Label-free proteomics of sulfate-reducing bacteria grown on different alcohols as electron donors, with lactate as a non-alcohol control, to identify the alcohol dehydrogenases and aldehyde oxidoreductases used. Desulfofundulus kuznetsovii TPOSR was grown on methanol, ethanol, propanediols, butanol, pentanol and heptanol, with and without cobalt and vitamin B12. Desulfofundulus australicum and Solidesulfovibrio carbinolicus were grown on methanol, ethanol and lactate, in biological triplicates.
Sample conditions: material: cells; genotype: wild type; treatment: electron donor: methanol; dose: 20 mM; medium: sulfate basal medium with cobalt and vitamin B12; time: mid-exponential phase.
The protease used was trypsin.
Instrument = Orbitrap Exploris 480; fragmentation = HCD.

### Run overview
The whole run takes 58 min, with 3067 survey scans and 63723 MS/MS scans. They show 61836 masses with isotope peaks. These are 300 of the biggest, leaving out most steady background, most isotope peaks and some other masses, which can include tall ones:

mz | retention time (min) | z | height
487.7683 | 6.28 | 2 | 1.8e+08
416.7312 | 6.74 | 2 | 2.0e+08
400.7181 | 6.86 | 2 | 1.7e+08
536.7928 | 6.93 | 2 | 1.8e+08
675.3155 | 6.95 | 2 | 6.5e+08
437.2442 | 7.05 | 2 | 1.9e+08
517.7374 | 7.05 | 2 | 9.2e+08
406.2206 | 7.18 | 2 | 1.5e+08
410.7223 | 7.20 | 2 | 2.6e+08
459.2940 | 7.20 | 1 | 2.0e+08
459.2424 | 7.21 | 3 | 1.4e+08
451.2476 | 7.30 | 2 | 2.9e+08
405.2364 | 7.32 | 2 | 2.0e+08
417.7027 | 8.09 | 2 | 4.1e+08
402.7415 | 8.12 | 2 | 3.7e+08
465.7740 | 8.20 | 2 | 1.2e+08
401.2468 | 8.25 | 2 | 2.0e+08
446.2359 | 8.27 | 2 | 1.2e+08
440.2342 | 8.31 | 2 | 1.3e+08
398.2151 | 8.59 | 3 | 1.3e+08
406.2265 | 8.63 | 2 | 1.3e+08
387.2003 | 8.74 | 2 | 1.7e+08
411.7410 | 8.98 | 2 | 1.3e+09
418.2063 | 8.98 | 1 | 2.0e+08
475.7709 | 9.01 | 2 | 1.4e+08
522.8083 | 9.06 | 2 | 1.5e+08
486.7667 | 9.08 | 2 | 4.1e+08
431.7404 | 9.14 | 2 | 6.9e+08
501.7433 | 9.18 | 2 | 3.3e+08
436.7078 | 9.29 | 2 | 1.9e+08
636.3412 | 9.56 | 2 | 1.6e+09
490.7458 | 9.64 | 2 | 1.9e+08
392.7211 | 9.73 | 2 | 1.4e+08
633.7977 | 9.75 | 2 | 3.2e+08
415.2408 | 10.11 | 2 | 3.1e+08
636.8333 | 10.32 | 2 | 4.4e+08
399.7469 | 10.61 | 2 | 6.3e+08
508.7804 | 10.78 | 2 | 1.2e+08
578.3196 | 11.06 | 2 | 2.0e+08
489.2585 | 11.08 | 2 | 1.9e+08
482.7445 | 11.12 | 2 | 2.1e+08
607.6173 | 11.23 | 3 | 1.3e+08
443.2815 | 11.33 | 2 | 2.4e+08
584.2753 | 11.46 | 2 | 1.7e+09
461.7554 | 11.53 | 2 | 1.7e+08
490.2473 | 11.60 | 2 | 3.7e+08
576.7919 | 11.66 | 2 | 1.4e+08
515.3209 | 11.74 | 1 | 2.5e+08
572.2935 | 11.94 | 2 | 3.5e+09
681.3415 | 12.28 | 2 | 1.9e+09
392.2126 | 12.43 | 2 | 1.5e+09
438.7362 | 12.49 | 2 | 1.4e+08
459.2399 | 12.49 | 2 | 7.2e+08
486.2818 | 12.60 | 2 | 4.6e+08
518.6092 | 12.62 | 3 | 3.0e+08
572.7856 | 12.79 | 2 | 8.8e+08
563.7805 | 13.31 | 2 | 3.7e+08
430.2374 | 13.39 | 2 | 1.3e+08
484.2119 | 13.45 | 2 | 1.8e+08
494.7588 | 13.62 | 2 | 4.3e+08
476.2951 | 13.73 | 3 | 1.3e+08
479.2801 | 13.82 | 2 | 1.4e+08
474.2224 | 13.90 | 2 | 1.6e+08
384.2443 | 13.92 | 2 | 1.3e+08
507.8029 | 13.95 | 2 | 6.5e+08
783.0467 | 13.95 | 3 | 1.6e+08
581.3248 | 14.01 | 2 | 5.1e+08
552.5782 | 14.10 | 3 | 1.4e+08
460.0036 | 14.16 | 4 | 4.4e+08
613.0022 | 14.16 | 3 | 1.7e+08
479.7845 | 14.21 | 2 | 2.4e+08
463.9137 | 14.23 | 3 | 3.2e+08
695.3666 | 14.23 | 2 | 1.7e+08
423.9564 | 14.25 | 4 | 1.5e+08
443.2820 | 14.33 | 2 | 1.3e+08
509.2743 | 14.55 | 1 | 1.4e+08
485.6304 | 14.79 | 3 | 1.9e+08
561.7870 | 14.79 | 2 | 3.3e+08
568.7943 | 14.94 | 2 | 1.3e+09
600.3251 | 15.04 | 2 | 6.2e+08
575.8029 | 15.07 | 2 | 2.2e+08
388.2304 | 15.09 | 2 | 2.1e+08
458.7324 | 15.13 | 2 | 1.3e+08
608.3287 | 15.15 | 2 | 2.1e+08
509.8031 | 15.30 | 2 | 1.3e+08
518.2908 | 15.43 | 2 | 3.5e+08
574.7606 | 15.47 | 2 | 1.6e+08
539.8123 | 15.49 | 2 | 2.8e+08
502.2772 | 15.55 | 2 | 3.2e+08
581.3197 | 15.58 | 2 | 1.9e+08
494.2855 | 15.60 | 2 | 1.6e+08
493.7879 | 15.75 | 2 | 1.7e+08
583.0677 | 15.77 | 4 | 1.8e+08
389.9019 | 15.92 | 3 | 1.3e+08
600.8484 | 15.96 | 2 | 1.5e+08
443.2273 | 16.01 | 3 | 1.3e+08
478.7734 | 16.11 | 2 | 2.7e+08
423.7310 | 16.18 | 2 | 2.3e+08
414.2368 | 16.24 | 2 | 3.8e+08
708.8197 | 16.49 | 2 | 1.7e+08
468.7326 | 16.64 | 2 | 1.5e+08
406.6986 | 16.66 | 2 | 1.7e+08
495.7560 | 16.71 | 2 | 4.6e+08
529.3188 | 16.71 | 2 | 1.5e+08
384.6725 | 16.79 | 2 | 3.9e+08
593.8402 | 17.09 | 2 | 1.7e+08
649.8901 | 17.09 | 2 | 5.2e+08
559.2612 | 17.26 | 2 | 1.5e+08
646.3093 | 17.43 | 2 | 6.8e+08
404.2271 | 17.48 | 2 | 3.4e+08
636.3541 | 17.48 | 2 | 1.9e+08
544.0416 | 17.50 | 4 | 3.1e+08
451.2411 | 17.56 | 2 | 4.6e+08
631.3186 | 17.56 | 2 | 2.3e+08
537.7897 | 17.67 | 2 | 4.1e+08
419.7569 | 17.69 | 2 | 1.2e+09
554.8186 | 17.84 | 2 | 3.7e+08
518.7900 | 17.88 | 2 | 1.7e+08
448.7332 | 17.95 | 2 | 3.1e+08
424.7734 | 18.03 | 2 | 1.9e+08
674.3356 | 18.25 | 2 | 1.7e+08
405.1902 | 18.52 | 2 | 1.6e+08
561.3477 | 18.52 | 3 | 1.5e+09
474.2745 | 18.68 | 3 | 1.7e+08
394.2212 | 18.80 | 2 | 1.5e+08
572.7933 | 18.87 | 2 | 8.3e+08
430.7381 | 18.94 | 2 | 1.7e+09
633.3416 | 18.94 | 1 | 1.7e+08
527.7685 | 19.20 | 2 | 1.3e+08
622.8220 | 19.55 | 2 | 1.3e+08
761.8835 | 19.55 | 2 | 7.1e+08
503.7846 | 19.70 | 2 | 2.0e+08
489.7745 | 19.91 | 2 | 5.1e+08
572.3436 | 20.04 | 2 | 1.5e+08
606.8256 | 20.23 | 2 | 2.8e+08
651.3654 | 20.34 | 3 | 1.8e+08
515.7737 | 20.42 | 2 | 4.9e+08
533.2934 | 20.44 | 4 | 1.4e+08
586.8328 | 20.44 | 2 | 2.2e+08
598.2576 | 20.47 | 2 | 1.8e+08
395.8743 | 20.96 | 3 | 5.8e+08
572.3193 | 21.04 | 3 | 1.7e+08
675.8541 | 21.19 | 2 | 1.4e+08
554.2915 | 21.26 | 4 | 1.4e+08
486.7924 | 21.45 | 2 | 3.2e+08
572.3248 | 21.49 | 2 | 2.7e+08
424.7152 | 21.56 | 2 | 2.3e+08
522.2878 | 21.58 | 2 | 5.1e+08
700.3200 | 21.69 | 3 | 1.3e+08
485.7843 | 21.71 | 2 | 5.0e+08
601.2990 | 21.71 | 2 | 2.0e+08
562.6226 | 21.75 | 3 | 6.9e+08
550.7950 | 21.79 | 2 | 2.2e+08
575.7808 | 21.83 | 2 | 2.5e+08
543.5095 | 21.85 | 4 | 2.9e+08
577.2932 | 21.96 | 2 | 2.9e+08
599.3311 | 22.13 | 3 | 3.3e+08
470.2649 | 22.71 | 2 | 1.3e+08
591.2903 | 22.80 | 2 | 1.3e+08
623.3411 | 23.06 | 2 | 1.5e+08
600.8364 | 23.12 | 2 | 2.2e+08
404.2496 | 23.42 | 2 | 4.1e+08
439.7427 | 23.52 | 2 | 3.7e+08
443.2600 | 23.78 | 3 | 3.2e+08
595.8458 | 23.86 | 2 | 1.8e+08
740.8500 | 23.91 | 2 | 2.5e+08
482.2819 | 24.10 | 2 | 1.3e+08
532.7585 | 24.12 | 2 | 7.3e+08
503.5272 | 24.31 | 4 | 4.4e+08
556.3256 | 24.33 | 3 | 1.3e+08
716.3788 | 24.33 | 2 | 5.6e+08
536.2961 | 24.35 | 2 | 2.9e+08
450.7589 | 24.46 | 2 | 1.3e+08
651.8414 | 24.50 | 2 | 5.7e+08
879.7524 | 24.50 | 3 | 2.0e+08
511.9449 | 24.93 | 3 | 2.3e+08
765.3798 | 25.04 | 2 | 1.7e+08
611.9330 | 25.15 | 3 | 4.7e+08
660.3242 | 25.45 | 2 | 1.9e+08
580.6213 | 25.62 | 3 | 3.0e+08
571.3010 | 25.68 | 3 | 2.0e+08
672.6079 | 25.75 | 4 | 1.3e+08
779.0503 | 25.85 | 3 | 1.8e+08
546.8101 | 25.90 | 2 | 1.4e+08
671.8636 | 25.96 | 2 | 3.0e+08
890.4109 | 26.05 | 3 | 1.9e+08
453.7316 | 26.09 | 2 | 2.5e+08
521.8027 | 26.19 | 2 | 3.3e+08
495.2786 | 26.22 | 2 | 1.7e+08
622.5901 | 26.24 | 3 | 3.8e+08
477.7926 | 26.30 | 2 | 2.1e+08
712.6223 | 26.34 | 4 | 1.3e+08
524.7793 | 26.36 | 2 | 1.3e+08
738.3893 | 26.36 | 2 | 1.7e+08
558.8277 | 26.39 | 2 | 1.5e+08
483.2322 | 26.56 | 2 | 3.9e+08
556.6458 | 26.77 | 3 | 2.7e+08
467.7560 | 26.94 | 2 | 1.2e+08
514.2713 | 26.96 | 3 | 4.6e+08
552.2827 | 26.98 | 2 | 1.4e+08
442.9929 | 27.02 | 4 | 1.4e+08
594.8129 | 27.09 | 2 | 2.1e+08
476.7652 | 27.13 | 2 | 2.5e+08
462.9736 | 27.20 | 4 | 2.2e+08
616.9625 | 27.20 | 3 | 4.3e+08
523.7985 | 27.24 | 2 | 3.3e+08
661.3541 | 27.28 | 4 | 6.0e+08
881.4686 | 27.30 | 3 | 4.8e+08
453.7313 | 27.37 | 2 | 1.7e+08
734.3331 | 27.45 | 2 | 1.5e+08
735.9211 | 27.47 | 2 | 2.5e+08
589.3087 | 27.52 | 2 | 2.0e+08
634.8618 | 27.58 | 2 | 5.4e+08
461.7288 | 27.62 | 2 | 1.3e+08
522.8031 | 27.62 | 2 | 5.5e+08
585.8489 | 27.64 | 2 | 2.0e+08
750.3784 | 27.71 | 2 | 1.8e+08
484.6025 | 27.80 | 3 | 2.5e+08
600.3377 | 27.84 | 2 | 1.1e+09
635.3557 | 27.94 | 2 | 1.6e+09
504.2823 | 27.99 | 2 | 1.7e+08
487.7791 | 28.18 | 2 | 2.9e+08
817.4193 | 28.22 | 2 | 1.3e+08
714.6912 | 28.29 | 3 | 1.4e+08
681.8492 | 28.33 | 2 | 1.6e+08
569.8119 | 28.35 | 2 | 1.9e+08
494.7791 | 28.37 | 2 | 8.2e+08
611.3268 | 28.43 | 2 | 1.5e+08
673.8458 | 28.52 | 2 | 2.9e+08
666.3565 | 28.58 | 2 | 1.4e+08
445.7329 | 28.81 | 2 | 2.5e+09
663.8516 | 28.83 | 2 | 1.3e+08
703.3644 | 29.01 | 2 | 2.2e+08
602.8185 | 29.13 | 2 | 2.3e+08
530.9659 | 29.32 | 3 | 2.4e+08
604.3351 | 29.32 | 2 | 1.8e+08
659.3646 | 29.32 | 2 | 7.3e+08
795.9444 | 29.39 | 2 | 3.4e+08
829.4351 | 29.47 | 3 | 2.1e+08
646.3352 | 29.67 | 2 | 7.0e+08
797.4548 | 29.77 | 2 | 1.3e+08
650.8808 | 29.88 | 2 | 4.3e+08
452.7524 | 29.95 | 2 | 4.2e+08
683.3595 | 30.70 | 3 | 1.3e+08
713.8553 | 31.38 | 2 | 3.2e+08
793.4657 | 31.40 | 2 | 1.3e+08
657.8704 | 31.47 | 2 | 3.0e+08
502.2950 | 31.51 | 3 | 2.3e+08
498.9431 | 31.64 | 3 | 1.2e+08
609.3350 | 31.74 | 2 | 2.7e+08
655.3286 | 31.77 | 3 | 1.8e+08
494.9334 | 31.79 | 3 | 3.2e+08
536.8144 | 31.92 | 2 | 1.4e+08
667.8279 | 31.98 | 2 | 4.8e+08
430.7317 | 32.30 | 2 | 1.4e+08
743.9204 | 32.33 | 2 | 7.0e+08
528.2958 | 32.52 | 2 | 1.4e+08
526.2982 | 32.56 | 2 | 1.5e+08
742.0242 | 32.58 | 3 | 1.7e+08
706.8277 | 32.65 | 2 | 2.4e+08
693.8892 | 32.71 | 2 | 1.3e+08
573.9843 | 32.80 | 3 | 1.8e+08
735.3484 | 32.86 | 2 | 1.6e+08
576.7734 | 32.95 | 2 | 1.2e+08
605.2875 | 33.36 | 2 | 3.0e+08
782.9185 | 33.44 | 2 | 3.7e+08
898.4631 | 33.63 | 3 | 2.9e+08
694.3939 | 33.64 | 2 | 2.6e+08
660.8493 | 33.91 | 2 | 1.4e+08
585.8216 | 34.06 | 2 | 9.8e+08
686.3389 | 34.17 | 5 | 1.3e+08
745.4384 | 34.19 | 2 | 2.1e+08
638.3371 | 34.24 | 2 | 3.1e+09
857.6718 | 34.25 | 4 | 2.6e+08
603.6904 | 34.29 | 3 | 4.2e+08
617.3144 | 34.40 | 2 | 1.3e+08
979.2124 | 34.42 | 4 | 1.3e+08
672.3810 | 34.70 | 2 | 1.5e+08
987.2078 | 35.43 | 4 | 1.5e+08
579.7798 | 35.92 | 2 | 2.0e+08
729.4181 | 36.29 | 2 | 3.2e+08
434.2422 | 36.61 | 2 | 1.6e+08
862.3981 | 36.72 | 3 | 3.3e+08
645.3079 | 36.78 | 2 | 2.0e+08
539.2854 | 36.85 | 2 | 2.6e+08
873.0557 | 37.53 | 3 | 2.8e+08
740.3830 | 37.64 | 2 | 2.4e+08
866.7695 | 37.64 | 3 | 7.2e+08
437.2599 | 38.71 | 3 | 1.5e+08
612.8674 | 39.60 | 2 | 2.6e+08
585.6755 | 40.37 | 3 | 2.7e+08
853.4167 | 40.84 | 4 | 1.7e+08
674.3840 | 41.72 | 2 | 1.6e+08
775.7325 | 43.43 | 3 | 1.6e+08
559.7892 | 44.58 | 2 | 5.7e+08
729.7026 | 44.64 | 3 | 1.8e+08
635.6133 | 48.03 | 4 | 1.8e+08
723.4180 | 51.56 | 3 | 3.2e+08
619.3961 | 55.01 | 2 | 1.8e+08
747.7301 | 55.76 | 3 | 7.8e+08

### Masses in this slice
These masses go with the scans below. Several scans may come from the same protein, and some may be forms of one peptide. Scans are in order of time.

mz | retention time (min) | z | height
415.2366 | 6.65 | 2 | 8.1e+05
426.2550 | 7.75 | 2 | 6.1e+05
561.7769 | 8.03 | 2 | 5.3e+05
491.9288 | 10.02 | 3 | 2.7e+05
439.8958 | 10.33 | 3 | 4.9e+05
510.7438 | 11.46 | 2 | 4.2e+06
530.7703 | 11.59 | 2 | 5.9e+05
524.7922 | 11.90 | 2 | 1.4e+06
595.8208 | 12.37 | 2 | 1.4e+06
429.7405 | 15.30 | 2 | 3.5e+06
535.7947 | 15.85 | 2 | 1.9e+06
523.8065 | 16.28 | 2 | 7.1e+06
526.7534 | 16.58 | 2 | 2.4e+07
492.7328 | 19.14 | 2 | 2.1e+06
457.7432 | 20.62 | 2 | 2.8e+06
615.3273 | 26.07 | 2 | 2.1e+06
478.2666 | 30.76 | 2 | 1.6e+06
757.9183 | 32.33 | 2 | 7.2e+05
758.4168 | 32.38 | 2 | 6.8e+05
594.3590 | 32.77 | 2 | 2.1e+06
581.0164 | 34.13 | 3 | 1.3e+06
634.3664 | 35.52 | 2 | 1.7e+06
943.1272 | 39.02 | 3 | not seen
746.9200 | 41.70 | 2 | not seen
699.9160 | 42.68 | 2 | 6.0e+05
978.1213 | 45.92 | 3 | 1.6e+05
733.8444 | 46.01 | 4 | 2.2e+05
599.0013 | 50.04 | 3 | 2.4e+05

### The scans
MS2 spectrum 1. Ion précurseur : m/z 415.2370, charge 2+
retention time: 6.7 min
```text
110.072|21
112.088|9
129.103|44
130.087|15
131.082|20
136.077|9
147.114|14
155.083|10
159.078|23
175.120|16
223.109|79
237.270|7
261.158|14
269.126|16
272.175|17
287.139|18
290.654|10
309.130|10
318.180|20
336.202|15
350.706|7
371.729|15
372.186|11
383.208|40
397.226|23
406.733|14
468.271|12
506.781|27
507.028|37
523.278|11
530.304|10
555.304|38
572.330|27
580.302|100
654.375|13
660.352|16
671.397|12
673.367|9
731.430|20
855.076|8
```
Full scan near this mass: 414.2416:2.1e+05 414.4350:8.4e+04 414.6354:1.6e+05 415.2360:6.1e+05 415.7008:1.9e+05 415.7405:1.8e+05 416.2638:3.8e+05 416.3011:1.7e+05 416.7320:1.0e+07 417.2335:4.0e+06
Fragment assignments: 175.120 is y1; 272.175 is y2; 572.330 is y5; 671.397 is y6; 336.202 is y6^2+; 371.729 is y7^2+; 159.078 is b2; 468.271 is y4-NH3; 555.304 is y5-NH3; 654.375 is y6-NH3; 131.082 is a2; 112.088 is immonium R-NH3
Proposed sequence: SAVSGRPR
Match confidence: 75%
Other contenders: something else (25%)

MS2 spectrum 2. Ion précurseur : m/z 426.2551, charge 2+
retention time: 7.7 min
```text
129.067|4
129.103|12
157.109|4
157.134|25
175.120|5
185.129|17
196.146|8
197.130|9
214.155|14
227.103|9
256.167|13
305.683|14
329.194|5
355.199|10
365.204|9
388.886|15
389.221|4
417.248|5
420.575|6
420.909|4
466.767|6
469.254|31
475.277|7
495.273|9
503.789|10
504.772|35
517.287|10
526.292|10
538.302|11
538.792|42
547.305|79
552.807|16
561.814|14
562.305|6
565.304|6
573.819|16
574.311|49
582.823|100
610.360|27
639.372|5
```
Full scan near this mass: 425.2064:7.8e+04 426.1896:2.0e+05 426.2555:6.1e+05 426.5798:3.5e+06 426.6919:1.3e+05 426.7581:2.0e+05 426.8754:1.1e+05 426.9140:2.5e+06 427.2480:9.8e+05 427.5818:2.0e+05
Fragment assignments: no assignments
Proposed sequence: no peptide assigned

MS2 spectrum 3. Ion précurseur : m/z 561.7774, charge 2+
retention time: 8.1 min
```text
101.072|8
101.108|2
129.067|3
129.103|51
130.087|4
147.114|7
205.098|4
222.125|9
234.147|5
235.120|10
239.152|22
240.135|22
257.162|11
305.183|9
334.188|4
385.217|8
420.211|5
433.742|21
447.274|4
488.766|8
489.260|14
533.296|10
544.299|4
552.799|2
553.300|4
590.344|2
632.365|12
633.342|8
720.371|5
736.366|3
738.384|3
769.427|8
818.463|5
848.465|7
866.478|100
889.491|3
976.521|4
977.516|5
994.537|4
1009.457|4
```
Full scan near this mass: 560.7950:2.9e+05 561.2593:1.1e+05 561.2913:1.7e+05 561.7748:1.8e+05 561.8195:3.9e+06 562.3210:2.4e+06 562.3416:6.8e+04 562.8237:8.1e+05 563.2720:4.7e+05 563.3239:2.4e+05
Fragment assignments: 736.366 is y7; 1009.457 is y10; 101.072 is immonium Q
Proposed sequence: IGTDSTGQSTR
Match confidence: 60%
Other contenders: something else (40%)
Apparently also in the isolation window: KQPHVIDASK [z=2] - 147.114 is y1; 234.147 is y2; 257.162 is b2; 305.183 is y3; 420.211 is y4; 533.296 is y5; 590.344 is b5; 632.365 is y6; 866.478 is y8; 889.491 is b8; 976.521 is b9; 994.537 is y9

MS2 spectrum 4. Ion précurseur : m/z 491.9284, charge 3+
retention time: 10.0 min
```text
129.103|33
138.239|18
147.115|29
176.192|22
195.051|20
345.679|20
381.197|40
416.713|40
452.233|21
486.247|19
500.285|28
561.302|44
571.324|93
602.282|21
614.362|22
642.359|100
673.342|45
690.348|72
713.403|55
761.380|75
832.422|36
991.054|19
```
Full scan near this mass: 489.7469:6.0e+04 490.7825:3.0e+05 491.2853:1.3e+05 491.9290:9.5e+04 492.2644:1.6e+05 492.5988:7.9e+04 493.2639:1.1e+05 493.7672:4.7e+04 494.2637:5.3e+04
Fragment assignments: 147.115 is y1; 561.302 is y4; 690.348 is y5; 345.679 is y5^2+; 761.380 is y6; 381.197 is y6^2+; 832.422 is y7; 416.713 is y7^2+; 452.233 is y8^2+; 500.285 is b4; 571.324 is b5; 642.359 is b6; 713.403 is b7; 129.103 is y1-H2O; 614.362 is a6; 486.247 is parent-NH3^3+
Proposed sequence: RLTEAAAAEEREK
Match confidence: 99%

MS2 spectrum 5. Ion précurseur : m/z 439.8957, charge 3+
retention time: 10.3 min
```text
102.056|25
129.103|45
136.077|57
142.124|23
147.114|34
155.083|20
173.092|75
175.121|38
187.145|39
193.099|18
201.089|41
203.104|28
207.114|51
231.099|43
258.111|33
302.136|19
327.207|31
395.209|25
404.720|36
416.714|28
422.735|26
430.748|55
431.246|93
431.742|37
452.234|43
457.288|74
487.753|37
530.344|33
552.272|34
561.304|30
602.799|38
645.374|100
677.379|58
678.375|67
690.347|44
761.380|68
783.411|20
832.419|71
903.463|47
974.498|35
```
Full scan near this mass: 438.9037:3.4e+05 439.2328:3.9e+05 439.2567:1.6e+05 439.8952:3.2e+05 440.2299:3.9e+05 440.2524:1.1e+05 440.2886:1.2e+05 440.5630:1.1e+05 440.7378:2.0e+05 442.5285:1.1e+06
Relative to scan 4, the neutral mass is about 156.10 Da lighter. Recurring here: scan 4's y1, y4, y5, y6, y7, y7^2+ and y8^2+.
Fragment assignments: 147.114 is y1; 561.304 is y4; 690.347 is y5; 761.380 is y6; 832.419 is y7; 416.714 is y7^2+; 903.463 is y8; 452.234 is y8^2+; 974.498 is y9; 487.753 is y9^2+; 552.272 is y10^2+; 602.799 is y11^2+; 129.103 is y1-H2O; 187.145 is a2; 302.136 is internal TEA; 102.056 is immonium E
Proposed sequence: LTEAAAAEEREK
Match confidence: 99%

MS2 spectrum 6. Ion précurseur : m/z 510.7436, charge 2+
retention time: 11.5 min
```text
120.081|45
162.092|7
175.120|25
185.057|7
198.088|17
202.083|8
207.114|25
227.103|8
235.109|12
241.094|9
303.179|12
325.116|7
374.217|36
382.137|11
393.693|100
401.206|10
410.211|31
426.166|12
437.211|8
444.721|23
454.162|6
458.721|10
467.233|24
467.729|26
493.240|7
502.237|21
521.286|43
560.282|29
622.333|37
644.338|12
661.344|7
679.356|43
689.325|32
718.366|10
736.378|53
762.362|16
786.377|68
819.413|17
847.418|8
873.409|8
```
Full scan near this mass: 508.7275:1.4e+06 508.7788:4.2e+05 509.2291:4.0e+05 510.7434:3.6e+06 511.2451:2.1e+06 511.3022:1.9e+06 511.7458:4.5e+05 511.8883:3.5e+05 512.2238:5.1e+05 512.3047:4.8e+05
Fragment assignments: 175.120 is y1; 560.282 is y4; 689.325 is y5; 786.377 is y6; 393.693 is y6^2+; 873.409 is y7; 437.211 is y7^2+; 235.109 is b2; 207.114 is a2; 227.103 is internal PE; 120.081 is immonium F
Proposed sequence: FSPEQQER
Match confidence: 99%

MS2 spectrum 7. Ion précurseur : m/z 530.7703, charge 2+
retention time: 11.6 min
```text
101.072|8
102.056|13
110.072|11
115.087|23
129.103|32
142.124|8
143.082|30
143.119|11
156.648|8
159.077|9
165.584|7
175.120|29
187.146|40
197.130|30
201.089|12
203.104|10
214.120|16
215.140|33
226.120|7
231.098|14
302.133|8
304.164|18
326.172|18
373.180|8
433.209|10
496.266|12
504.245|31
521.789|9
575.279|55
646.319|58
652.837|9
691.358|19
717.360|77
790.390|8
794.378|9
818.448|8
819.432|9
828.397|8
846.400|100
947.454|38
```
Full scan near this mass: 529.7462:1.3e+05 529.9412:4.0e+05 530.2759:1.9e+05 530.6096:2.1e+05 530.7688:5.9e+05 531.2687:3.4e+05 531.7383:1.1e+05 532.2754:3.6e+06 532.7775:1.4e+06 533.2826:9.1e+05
Relative to scan 5, this peptide measures about 257.14 Da lighter. Moved by the same mass: that scan's y4 to 304.164 (y2 here), y5 to 433.209 (y3 here), y6 to 504.245 (y4 here), y7 to 575.279 (y5 here), y8 to 646.319 (y6 here).
Fragment assignments: 175.120 is y1; 304.164 is y2; 433.209 is y3; 504.245 is y4; 575.279 is y5; 646.319 is y6; 717.360 is y7; 846.400 is y8; 947.454 is y9; 215.140 is b2; 828.397 is y8-H2O; 197.130 is b2-H2O; 326.172 is b3-H2O; 187.146 is a2; 115.087 is internal AA-CO; 143.082 is internal AA; 201.089 is internal EA; 203.104 is internal TE-CO; 214.120 is internal AAA; 231.098 is internal TE; 102.056 is immonium E
Proposed sequence: LTEAAAAEER
Match confidence: 99%

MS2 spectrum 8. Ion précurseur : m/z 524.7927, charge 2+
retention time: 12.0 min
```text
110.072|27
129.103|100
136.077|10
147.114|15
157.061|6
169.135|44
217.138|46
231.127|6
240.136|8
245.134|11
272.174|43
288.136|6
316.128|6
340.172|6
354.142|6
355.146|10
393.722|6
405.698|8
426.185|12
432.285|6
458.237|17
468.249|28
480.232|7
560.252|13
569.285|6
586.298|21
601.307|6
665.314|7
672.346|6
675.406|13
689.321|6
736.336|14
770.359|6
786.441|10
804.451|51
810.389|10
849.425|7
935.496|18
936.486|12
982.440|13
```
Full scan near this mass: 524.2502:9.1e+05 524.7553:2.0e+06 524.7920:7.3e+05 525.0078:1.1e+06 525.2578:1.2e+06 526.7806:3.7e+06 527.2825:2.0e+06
Fragment assignments: 147.114 is y1; 432.285 is y4; 675.406 is y6; 804.451 is y7; 935.496 is y8; 468.249 is y8^2+; 245.134 is b2; 129.103 is y1-H2O; 786.441 is y7-H2O; 393.722 is y7-H2O^2+; 217.138 is a2
Proposed sequence: LMEDKTLAK
Match confidence: 99%

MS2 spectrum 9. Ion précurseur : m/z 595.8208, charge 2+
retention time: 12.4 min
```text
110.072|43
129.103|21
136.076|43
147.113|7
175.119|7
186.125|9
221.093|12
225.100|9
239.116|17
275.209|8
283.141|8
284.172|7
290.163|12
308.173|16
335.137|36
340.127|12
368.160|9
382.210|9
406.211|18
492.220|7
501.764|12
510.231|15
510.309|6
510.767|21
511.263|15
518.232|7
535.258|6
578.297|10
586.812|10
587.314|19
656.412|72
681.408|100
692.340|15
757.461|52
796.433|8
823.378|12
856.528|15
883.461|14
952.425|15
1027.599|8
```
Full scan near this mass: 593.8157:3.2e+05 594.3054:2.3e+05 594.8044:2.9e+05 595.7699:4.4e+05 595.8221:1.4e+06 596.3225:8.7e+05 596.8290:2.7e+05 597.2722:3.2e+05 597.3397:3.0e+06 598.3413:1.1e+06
Fragment assignments: 175.119 is y1; 681.408 is y6; 796.433 is y7; 883.461 is y8; 510.767 is y9^2+; 308.173 is b3; 510.231 is b5; 501.764 is y9-H2O^2+; 290.163 is b3-H2O; 492.220 is b5-H2O; 586.812 is parent-H2O^2+; 587.314 is parent-NH3^2+; 340.127 is internal HSD; 110.072 is immonium H
Proposed sequence: GIHSDPPAIQR
Match confidence: 99%

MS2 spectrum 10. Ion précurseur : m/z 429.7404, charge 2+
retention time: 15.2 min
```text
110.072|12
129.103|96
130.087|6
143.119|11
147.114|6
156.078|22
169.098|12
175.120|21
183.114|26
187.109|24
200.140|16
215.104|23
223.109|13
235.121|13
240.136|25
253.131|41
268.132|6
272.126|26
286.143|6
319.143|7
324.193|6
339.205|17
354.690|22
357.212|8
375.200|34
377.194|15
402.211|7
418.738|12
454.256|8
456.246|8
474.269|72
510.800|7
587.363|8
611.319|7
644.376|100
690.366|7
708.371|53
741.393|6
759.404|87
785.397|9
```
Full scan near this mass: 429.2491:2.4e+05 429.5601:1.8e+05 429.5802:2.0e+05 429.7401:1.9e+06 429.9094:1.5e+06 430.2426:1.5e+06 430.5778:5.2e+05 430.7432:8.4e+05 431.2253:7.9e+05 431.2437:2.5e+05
Fragment assignments: 175.120 is y1; 375.200 is y3; 474.269 is y4; 644.376 is y6; 759.404 is y7; 215.104 is b2; 272.126 is b3; 741.393 is y7-H2O; 187.109 is a2; 286.143 is internal DGL
Proposed sequence: VDGLVAER
Match confidence: 99%

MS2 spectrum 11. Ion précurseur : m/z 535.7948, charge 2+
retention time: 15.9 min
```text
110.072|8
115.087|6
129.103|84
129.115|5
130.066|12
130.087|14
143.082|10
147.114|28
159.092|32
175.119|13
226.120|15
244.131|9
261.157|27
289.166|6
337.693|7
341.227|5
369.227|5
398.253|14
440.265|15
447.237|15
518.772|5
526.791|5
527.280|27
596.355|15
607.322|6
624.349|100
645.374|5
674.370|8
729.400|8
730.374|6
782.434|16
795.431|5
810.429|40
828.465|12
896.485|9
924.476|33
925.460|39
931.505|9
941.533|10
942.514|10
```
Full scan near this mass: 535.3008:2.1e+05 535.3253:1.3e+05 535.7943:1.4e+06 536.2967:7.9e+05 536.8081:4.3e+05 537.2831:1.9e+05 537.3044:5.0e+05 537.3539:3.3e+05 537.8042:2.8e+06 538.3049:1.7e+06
Fragment assignments: 147.114 is y1; 261.157 is y2; 447.237 is y3; 398.253 is b4; 624.349 is b6; 810.429 is b7; 924.476 is b8; 129.103 is y1-H2O; 130.087 is y1-NH3; 244.131 is y2-NH3; 607.322 is b6-NH3; 129.115 is a1; 596.355 is a6; 782.434 is a7; 526.791 is parent-H2O^2+; 527.280 is parent-NH3^2+; 159.092 is immonium W
Proposed sequence: RALGPEWNK
Match confidence: 99%

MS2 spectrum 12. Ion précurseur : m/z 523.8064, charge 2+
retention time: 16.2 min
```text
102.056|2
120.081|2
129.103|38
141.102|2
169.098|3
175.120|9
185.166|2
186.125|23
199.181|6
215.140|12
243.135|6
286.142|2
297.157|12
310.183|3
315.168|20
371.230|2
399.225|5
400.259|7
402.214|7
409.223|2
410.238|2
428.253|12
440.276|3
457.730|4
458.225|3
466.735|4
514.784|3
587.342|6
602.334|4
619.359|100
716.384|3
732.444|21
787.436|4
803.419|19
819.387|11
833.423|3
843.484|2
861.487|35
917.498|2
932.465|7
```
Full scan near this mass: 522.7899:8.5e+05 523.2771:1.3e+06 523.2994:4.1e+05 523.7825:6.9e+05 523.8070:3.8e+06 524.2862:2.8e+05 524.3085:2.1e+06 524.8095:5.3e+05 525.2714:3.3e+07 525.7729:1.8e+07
Fragment assignments: 175.120 is y1; 409.223 is y3; 619.359 is y5; 310.183 is y5^2+; 732.444 is y6; 861.487 is y7; 186.125 is b2; 315.168 is b3; 428.253 is b4; 602.334 is y5-NH3; 843.484 is y7-H2O; 169.098 is b2-NH3; 297.157 is b3-H2O; 410.238 is b4-H2O; 400.259 is a4; 215.140 is internal EI-CO; 243.135 is internal EI; 371.230 is internal KEI; 102.056 is immonium E
Proposed sequence: GKEIPIAYR
Match confidence: 99%

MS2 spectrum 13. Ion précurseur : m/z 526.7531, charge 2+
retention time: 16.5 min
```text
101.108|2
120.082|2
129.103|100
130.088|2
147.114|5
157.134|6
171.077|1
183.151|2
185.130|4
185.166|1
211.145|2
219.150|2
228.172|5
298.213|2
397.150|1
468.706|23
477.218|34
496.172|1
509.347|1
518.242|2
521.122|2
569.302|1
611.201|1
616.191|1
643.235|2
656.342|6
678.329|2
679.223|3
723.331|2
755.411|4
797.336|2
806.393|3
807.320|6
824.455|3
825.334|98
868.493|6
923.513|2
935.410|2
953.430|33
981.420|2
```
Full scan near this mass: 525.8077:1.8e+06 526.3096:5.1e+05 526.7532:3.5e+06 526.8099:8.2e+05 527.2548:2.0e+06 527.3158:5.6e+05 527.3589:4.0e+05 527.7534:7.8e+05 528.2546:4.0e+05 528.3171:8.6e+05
Fragment assignments: no assignments
Proposed sequence: no confident match

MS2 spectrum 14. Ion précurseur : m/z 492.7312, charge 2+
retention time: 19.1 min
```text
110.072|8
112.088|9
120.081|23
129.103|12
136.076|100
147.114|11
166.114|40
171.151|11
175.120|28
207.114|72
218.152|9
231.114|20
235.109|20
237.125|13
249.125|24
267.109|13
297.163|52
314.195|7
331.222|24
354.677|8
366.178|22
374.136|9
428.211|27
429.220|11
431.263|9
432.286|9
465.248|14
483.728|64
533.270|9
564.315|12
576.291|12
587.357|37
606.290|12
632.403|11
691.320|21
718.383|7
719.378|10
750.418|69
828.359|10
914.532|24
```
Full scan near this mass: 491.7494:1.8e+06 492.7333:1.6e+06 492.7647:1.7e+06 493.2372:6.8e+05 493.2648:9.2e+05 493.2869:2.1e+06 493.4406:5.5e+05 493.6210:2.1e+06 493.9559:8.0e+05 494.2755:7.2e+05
Fragment assignments: 175.120 is y1; 331.222 is y2; 297.163 is y4^2+; 354.677 is y5^2+; 428.211 is y6^2+; 314.195 is y2-NH3; 429.220 is y3-NH3; 576.291 is y4-NH3; 691.320 is y5-NH3; 374.136 is b3-H2O; 249.125 is a2; 483.728 is parent-H2O^2+; 112.088 is immonium R-NH3; 120.081 is immonium F
Proposed sequence: EFDFDRR
Match confidence: 99%
Apparently also in the isolation window: VVEHVPGQSITAIK [z=3] - 147.114 is y1; 432.286 is y4; 465.248 is b4; 564.315 is b5; 632.403 is y6; 914.532 is y9

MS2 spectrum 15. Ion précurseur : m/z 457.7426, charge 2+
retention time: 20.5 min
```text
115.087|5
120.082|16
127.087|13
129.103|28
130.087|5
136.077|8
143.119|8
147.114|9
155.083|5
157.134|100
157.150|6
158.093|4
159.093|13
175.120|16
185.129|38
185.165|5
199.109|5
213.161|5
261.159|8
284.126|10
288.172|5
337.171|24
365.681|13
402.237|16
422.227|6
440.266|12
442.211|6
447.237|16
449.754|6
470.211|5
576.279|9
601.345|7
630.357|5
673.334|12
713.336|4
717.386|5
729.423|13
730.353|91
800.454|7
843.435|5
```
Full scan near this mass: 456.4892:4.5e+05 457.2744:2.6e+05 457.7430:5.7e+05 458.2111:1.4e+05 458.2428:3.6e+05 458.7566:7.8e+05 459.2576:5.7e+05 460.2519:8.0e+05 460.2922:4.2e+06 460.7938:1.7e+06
Relative to scan 11, this peptide measures about 156.10 Da lighter. The peaks in common include scan 11's y1, y2 and y3.
Fragment assignments: 147.114 is y1; 261.159 is y2; 447.237 is y3; 576.279 is y4; 673.334 is y5; 337.171 is y5^2+; 730.353 is y6; 365.681 is y6^2+; 843.435 is y7; 422.227 is y7^2+; 185.129 is b2; 129.103 is y1-H2O; 130.087 is y1-NH3; 713.336 is y6-NH3; 157.134 is a2; 127.087 is internal GP-CO; 155.083 is internal GP; 284.126 is internal GPE; 159.093 is immonium W
Proposed sequence: ALGPEWNK
Match confidence: 99%

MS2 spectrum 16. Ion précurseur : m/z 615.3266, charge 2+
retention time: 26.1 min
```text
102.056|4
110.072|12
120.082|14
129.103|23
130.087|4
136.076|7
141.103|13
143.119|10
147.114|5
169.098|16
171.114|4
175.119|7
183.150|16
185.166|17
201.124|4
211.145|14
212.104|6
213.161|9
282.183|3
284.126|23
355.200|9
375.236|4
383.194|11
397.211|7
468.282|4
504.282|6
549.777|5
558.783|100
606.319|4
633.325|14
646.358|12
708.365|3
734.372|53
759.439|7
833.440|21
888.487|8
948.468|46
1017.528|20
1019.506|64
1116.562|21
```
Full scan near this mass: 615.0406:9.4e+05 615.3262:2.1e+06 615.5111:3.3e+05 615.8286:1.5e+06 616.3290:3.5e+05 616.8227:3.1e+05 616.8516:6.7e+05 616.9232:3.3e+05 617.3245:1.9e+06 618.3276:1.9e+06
Fragment assignments: 175.119 is y1; 375.236 is y3; 504.282 is y4; 633.325 is y5; 734.372 is y6; 833.440 is y7; 948.468 is y8; 1019.506 is y9; 1116.562 is y10; 558.783 is y10^2+; 211.145 is b2; 282.183 is b3; 397.211 is b4; 549.777 is y10-H2O^2+; 708.365 is b7-H2O; 183.150 is a2; 606.319 is parent-H2O^2+; 141.103 is internal PA-CO; 169.098 is internal PA; 201.124 is internal VT; 284.126 is internal PAD; 383.194 is internal PADV; 102.056 is immonium E
Proposed sequence: LPADVTEELSR
Match confidence: 99%

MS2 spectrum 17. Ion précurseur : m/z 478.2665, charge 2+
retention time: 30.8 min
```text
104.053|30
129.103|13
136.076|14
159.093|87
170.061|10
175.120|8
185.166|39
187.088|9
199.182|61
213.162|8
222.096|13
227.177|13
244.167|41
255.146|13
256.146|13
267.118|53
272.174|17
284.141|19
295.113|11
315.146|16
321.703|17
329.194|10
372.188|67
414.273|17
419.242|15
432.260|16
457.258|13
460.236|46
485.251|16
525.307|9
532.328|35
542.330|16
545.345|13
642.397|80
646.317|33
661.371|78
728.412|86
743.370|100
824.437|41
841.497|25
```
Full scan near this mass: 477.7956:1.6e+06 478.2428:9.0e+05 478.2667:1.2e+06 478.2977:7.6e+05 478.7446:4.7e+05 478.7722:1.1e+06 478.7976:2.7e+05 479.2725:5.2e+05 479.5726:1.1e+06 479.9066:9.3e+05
Fragment assignments: 175.120 is y1; 272.174 is y2; 329.194 is y3; 460.236 is y4; 646.317 is y5; 743.370 is y6; 372.188 is y6^2+; 213.162 is b2; 255.146 is y2-NH3; 315.146 is y5-NH3^2+; 185.166 is a2; 104.053 is immonium M; 159.093 is immonium W
Proposed sequence: VLPWMGPR
Match confidence: 99%
Apparently also in the isolation window: ILWQGLPK [z=2] - 227.177 is b2; 244.167 is y2; 414.273 is y4; 542.330 is y5; 728.412 is y6; 841.497 is y7

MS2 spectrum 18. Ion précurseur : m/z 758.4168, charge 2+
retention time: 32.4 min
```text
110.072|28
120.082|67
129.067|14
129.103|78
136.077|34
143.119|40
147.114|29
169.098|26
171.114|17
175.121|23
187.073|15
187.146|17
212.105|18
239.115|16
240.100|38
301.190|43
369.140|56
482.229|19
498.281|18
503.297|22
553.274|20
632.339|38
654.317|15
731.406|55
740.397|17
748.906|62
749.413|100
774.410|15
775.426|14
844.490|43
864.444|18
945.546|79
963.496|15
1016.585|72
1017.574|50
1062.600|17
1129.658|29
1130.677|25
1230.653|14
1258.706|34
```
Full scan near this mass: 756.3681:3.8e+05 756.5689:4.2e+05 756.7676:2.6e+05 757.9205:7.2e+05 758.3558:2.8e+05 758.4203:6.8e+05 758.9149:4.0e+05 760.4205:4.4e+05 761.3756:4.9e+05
Fragment assignments: 175.121 is y1; 503.297 is y5; 632.339 is y6; 731.406 is y7; 844.490 is y8; 945.546 is y9; 1016.585 is y10; 1129.658 is y11; 1258.706 is y12; 239.115 is b2-H2O; 240.100 is b2-NH3; 369.140 is b3-NH3; 482.229 is b4-NH3; 654.317 is b6-NH3; 748.906 is parent-H2O^2+; 749.413 is parent-NH3^2+; 129.067 is internal AG
Proposed sequence: QQELATLVETAGVR isolated at M+1
Match confidence: 99%

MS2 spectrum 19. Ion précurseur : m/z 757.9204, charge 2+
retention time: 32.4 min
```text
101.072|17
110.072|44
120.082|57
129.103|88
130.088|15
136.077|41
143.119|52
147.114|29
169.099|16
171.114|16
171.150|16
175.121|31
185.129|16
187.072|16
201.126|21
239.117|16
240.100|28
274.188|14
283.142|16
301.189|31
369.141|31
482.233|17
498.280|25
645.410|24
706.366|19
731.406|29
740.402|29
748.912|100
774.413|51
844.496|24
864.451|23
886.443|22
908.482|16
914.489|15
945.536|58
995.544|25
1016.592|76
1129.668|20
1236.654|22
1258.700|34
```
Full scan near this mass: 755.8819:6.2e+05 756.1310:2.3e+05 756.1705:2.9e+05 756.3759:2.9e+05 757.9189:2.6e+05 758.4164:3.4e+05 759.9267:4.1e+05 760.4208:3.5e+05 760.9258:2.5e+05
Fragment assignments: 175.121 is y1; 274.188 is y2; 731.406 is y7; 844.496 is y8; 945.536 is y9; 1016.592 is y10; 1129.668 is y11; 1258.700 is y12; 239.117 is b2-H2O; 240.100 is b2-NH3; 369.141 is b3-NH3; 482.233 is b4-NH3; 101.072 is a1; 748.912 is parent-H2O^2+
Proposed sequence: QQELATLVETAGVR
Match confidence: 99%

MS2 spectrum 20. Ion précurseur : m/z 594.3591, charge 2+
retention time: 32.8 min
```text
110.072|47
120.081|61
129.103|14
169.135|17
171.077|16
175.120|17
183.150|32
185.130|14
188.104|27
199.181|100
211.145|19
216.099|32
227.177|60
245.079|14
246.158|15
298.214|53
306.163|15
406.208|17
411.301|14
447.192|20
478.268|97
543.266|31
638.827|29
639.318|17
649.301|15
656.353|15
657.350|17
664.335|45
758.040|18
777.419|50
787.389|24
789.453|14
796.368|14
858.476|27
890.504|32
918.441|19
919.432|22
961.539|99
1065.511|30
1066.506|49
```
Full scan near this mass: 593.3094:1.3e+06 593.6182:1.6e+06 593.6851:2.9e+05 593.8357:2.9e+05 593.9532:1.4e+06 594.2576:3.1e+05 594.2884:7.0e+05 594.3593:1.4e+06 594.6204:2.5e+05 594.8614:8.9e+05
Fragment assignments: 478.268 is y4; 664.335 is y6; 777.419 is y7; 890.504 is y8; 961.539 is y9; 227.177 is b2; 298.214 is b3; 411.301 is b4; 129.103 is y1-H2O; 199.181 is a2; 185.130 is internal IA; 447.192 is internal DPAY
Proposed sequence: IIALLADPAYK
Match confidence: 99%
Apparently also in the isolation window: NTSSNPIFMMIHSGSR [z=3] - 175.120 is y1; 216.099 is b2; 406.208 is y4; 543.266 is y5; 656.353 is y6; 787.389 is y7; 918.441 is y8; 1065.511 is y9

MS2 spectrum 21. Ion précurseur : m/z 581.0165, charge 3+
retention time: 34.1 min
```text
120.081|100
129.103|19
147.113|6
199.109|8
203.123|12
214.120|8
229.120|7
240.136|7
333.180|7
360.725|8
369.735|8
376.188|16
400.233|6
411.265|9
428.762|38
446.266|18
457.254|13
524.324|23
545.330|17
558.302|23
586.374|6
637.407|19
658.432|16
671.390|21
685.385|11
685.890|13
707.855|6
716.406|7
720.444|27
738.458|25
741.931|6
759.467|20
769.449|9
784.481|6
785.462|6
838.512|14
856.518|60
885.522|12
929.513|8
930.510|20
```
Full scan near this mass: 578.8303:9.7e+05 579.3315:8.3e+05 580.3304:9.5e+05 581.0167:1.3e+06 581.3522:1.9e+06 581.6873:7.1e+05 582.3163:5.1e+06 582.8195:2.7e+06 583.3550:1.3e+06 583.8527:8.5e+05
Fragment assignments: 147.113 is y1; 333.180 is y3; 446.266 is y4; 545.330 is y5; 759.467 is y7; 856.518 is y8; 428.762 is y8^2+; 524.324 is b5; 637.407 is b6; 738.458 is b7; 369.735 is b7^2+; 885.522 is b8; 129.103 is y1-H2O; 838.512 is y8-H2O; 741.931 is y14-NH3^2+; 720.444 is b7-H2O; 360.725 is b7-H2O^2+; 199.109 is internal PT; 411.265 is internal PTIV; 120.081 is immonium F
Proposed sequence: KLNPAITFPTIVIGEK
Match confidence: 99%

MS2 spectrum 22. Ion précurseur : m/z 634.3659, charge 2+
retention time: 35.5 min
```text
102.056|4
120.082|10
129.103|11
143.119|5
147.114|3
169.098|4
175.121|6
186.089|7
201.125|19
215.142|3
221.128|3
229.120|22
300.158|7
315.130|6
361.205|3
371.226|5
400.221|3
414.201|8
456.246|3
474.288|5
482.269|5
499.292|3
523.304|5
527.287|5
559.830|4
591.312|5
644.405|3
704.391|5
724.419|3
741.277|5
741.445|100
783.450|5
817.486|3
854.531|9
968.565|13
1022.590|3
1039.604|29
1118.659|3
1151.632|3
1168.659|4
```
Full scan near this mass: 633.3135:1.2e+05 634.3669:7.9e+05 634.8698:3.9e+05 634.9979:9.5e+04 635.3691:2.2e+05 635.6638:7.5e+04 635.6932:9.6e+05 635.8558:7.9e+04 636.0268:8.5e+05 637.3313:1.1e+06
Fragment assignments: 175.121 is y1; 361.205 is y2; 474.288 is y3; 741.445 is y6; 371.226 is y6^2+; 854.531 is y7; 968.565 is y8; 1039.604 is y9; 1168.659 is y10; 229.120 is b2; 300.158 is b3; 414.201 is b4; 527.287 is b5; 724.419 is y6-NH3; 1022.590 is y9-NH3; 1151.632 is y10-NH3; 201.125 is a2; 499.292 is a5; 169.098 is internal PA; 186.089 is internal AN; 315.130 is internal EAN; 102.056 is immonium E
Proposed sequence: VEANLPAVLWR
Match confidence: 99%

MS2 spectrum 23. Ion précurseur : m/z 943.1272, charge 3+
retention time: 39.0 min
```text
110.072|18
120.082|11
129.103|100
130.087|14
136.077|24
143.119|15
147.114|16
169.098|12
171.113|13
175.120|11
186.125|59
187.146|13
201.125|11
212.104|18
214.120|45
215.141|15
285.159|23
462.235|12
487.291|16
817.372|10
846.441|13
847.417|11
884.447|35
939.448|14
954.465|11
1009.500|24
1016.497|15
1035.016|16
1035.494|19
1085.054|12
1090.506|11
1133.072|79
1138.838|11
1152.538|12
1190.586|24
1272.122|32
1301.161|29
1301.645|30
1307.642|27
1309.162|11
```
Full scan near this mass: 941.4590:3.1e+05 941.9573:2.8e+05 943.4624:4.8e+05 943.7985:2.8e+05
Fragment assignments: 175.120 is y1; 884.447 is y15^2+; 1035.016 is y18^2+; 1133.072 is y20^2+; 1190.586 is y21^2+; 1272.122 is y22^2+; 1307.642 is y23^2+; 214.120 is b2; 285.159 is b3; 186.125 is a2; 143.119 is internal VA-CO; 171.113 is internal VA; 187.146 is internal TL-CO; 215.141 is internal TL; 120.082 is immonium F; 136.077 is immonium Y
Proposed sequence: NVAYDPVSVDFMSGDERTQVLDTLR
Match confidence: 90%

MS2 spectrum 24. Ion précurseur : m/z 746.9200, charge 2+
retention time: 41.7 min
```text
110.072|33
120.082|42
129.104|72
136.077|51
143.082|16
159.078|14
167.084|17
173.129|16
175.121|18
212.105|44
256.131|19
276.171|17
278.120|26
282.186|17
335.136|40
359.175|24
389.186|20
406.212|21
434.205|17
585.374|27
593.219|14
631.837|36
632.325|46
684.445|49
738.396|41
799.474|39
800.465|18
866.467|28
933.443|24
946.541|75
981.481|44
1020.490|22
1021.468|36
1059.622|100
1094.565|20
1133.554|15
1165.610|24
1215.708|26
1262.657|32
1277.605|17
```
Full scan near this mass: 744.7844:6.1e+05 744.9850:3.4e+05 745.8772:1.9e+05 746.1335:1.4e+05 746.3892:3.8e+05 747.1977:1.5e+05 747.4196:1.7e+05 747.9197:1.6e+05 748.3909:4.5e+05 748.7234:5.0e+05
Fragment assignments: 175.121 is y1; 585.374 is y5; 684.445 is y6; 799.474 is y7; 946.541 is y8; 1059.622 is y9; 1215.708 is y11; 335.136 is b3; 434.205 is b4; 406.212 is a4; 738.396 is parent-NH3^2+; 120.082 is immonium F; 136.077 is immonium Y
Proposed sequence: YNGVLFDVPTLVR
Match confidence: 99%
Apparently also in the isolation window: AASPAIDQFLTAMR [z=2] - 143.082 is b2; 981.481 is y8; 1094.565 is y9; 1165.610 is y10; 1262.657 is y11

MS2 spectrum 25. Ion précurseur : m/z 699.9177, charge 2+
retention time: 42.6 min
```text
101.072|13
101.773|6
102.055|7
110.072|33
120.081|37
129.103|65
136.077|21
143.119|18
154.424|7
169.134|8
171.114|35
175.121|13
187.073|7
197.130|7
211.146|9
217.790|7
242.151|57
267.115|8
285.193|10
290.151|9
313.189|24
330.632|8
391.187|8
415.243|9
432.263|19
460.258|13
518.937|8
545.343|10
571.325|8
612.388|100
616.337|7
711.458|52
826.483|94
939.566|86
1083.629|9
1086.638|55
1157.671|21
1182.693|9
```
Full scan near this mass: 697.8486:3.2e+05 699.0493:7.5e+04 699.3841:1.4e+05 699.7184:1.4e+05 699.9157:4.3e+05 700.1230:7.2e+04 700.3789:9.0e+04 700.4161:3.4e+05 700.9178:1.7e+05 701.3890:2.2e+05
Fragment assignments: 175.121 is y1; 612.388 is y6; 711.458 is y7; 826.483 is y8; 939.566 is y9; 1086.638 is y10; 1157.671 is y11; 171.114 is b2; 242.151 is b3; 313.189 is b4; 460.258 is b5; 143.119 is a2; 285.193 is a4; 432.263 is a5; 169.134 is internal VP-CO; 197.130 is internal VP; 290.151 is internal AAF; 120.081 is immonium F
Proposed sequence: GLAAFLDVPVAAVR
Match confidence: 90%

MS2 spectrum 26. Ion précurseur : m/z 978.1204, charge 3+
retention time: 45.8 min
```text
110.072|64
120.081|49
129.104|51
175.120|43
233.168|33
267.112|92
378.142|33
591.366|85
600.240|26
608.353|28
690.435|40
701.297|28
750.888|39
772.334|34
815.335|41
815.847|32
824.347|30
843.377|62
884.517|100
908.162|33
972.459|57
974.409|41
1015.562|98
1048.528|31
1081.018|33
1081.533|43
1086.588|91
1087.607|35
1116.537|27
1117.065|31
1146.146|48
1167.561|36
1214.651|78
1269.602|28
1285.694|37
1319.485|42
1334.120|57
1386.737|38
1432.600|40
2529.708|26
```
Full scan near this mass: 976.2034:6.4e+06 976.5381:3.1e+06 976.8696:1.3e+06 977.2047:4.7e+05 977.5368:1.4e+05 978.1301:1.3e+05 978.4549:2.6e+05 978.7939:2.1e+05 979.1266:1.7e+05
Fragment assignments: 175.120 is y1; 591.366 is y5; 690.435 is y6; 884.517 is y8; 1015.562 is y9; 1086.588 is y10; 1214.651 is y11; 1285.694 is y12; 1386.737 is y13; 750.888 is y14^2+; 1081.018 is y20^2+; 1116.537 is y21^2+; 267.112 is b2; 600.240 is b5; 701.297 is b6; 772.334 is b7; 843.377 is b8; 974.409 is b9; 1319.485 is b12; 1432.600 is b13; 824.347 is b15^2+; 378.142 is b3-H2O; 815.335 is b15-H2O^2+; 972.459 is parent-NH3^3+; 110.072 is immonium H; 120.081 is immonium F
Proposed sequence: HEEGFTAAMDDDLNTAQAMGHVFGLVR
Match confidence: 99%

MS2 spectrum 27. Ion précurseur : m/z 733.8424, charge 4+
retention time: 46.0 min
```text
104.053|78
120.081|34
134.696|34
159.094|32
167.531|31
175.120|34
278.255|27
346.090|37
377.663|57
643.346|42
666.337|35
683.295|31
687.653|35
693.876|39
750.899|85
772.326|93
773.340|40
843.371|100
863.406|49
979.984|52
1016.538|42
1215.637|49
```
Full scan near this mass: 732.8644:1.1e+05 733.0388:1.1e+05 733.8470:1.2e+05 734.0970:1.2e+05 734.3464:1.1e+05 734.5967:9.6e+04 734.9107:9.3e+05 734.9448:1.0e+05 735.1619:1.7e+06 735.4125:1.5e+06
Same neutral mass as scan 26, in a different charge state and at about the same time. Shared peaks include scan 26's b7, b8, y1 and y14^2+.
Fragment assignments: 175.120 is y1; 643.346 is y12^2+; 693.876 is y13^2+; 750.899 is y14^2+; 979.984 is y18^2+; 772.326 is b7; 843.371 is b8; 377.663 is b7-H2O^2+; 346.090 is internal DDD; 104.053 is immonium M; 120.081 is immonium F
Proposed sequence: HEEGFTAAMDDDLNTAQAMGHVFGLVR
Match confidence: 90%

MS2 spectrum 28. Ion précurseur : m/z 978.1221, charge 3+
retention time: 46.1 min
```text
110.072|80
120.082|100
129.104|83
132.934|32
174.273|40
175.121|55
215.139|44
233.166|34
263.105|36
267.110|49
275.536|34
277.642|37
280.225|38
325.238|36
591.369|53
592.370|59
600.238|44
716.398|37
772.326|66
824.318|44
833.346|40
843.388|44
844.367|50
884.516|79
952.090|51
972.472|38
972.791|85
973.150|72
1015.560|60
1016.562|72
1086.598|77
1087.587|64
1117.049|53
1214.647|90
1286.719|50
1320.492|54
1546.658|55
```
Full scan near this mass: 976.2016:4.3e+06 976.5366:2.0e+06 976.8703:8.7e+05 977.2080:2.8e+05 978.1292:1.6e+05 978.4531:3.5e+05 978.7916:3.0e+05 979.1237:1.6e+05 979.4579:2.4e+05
The same precursor as scan 26 and at about the same time. Recurring here: scan 26's b5, b7, y1, y5, y8, y9, y10 and y11.
Fragment assignments: 175.121 is y1; 591.369 is y5; 884.516 is y8; 1015.560 is y9; 1086.598 is y10; 1214.647 is y11; 267.110 is b2; 600.238 is b5; 772.326 is b7; 824.318 is b15^2+; 110.072 is immonium H; 120.082 is immonium F; 1016.562 is y9 isotope
Proposed sequence: HEEGFTAAMDDDLNTAQAMGHVFGLVR
Match confidence: 90%

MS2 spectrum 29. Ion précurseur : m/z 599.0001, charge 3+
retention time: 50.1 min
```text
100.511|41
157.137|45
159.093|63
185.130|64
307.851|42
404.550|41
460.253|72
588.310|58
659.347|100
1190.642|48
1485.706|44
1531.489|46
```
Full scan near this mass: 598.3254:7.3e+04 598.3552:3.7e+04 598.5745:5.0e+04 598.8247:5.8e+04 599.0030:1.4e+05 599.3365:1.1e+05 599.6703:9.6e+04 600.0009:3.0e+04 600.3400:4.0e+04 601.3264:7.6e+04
Fragment assignments: 460.253 is y4; 588.310 is y5; 659.347 is y6; 185.130 is b2; 157.137 is a2; 159.093 is immonium W
Proposed sequence: AIAPLELWELAQGEVR
Match confidence: 90%

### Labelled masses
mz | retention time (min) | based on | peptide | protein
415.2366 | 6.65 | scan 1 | SAVSGRPR (uncertain) | Uncharacterized protein (A0A4V0YQJ9), if the peptide is right
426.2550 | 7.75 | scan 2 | unknown | -
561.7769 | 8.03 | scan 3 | IGTDSTGQSTR (uncertain) | Uncharacterized protein (A0A4V0YQJ9), if the peptide is right
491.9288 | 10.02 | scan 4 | RLTEAAAAEEREK | Ribonuclease II (A0A4P6HUK2)
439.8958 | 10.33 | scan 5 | LTEAAAAEEREK | Ribonuclease II (A0A4P6HUK2)
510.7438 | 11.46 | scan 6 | FSPEQQER | Toluene tolerance protein (A0A4P6HKH8)
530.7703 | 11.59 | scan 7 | LTEAAAAEER | Ribonuclease II (A0A4P6HUK2)
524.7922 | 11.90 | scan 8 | LMEDKTLAK | cysS
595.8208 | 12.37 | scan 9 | GIHSDPPAIQR | Ribonuclease II (A0A4P6HUK2)
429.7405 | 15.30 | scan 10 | VDGLVAER | cysS
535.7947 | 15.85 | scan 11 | RALGPEWNK | Toluene tolerance protein (A0A4P6HKH8)
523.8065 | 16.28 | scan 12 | GKEIPIAYR | Toluene tolerance protein (A0A4P6HKH8)
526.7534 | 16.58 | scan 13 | unknown | -
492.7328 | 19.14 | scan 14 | EFDFDRR | Envelope stress response membrane protein PspC (A0A4P6HYF3)
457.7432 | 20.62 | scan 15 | ALGPEWNK | Toluene tolerance protein (A0A4P6HKH8)
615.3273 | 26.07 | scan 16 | LPADVTEELSR | cysS
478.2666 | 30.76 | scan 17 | VLPWMGPR | Ribonuclease II (A0A4P6HUK2)
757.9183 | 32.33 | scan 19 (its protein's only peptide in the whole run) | QQELATLVETAGVR | Peptidase M24 (A0A4P6I1X4) (rests on one peptide)
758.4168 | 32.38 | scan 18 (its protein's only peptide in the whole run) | QQELATLVETAGVR isolated at M+1 | Peptidase M24 (A0A4P6I1X4) (rests on one peptide)
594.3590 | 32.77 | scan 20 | IIALLADPAYK | Toluene tolerance protein (A0A4P6HKH8)
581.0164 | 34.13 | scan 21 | KLNPAITFPTIVIGEK | Glutaredoxin family protein (A0A4P6HN28)
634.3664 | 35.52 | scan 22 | VEANLPAVLWR | PilZ domain-containing protein (A0A4P6HFB0)
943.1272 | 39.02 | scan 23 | NVAYDPVSVDFMSGDERTQVLDTLR | Glutaredoxin family protein (A0A4P6HN28)
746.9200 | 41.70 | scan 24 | YNGVLFDVPTLVR | PilZ domain-containing protein (A0A4P6HFB0)
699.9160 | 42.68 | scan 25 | GLAAFLDVPVAAVR | Envelope stress response membrane protein PspC (A0A4P6HYF3)
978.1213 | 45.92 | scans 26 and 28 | HEEGFTAAMDDDLNTAQAMGHVFGLVR | cysS
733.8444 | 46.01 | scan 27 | HEEGFTAAMDDDLNTAQAMGHVFGLVR | cysS
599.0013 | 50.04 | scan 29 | AIAPLELWELAQGEVR | Ribonuclease II (A0A4P6HUK2)

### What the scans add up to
- Scans 4, 5, 7, 9, 17 and 29: 6 peptides of Ribonuclease II (C3Y92_18770, A0A4P6HUK2, Solidesulfovibrio carbinolicus). These scans cover residues 51-58, 85-100, 152-164 and 516-526 of its 700 residues.
- Scans 6, 11, 12, 15 and 20: 5 peptides of Toluene tolerance protein (C3Y92_11065, A0A4P6HKH8, Solidesulfovibrio carbinolicus). These scans cover residues 38-48, 76-92 and 140-148 of its 196 residues.
- Scans 8, 10, 16, 26, 27 and 28: 4 peptides of Cysteine--tRNA ligase (cysS, A0A4P6HKR2, Solidesulfovibrio carbinolicus). These scans cover residues 339-376, 381-389 and 440-447 of its 485 residues.
- Scans 14 and 25: 2 peptides of Envelope stress response membrane protein PspC (C3Y92_03515, A0A4P6HYF3, Solidesulfovibrio carbinolicus). These scans cover residues 26-39 and 118-124 of its 128 residues.
- Scans 21 and 23: 2 peptides of Glutaredoxin family protein (C3Y92_15985, A0A4P6HN28, Solidesulfovibrio carbinolicus). These scans cover residues 27-67 of its 98 residues.
- Scans 22 and 24: 2 peptides of PilZ domain-containing protein (C3Y92_00405, A0A4P6HFB0, Solidesulfovibrio carbinolicus). These scans cover residues 45-57 and 123-133 of its 234 residues.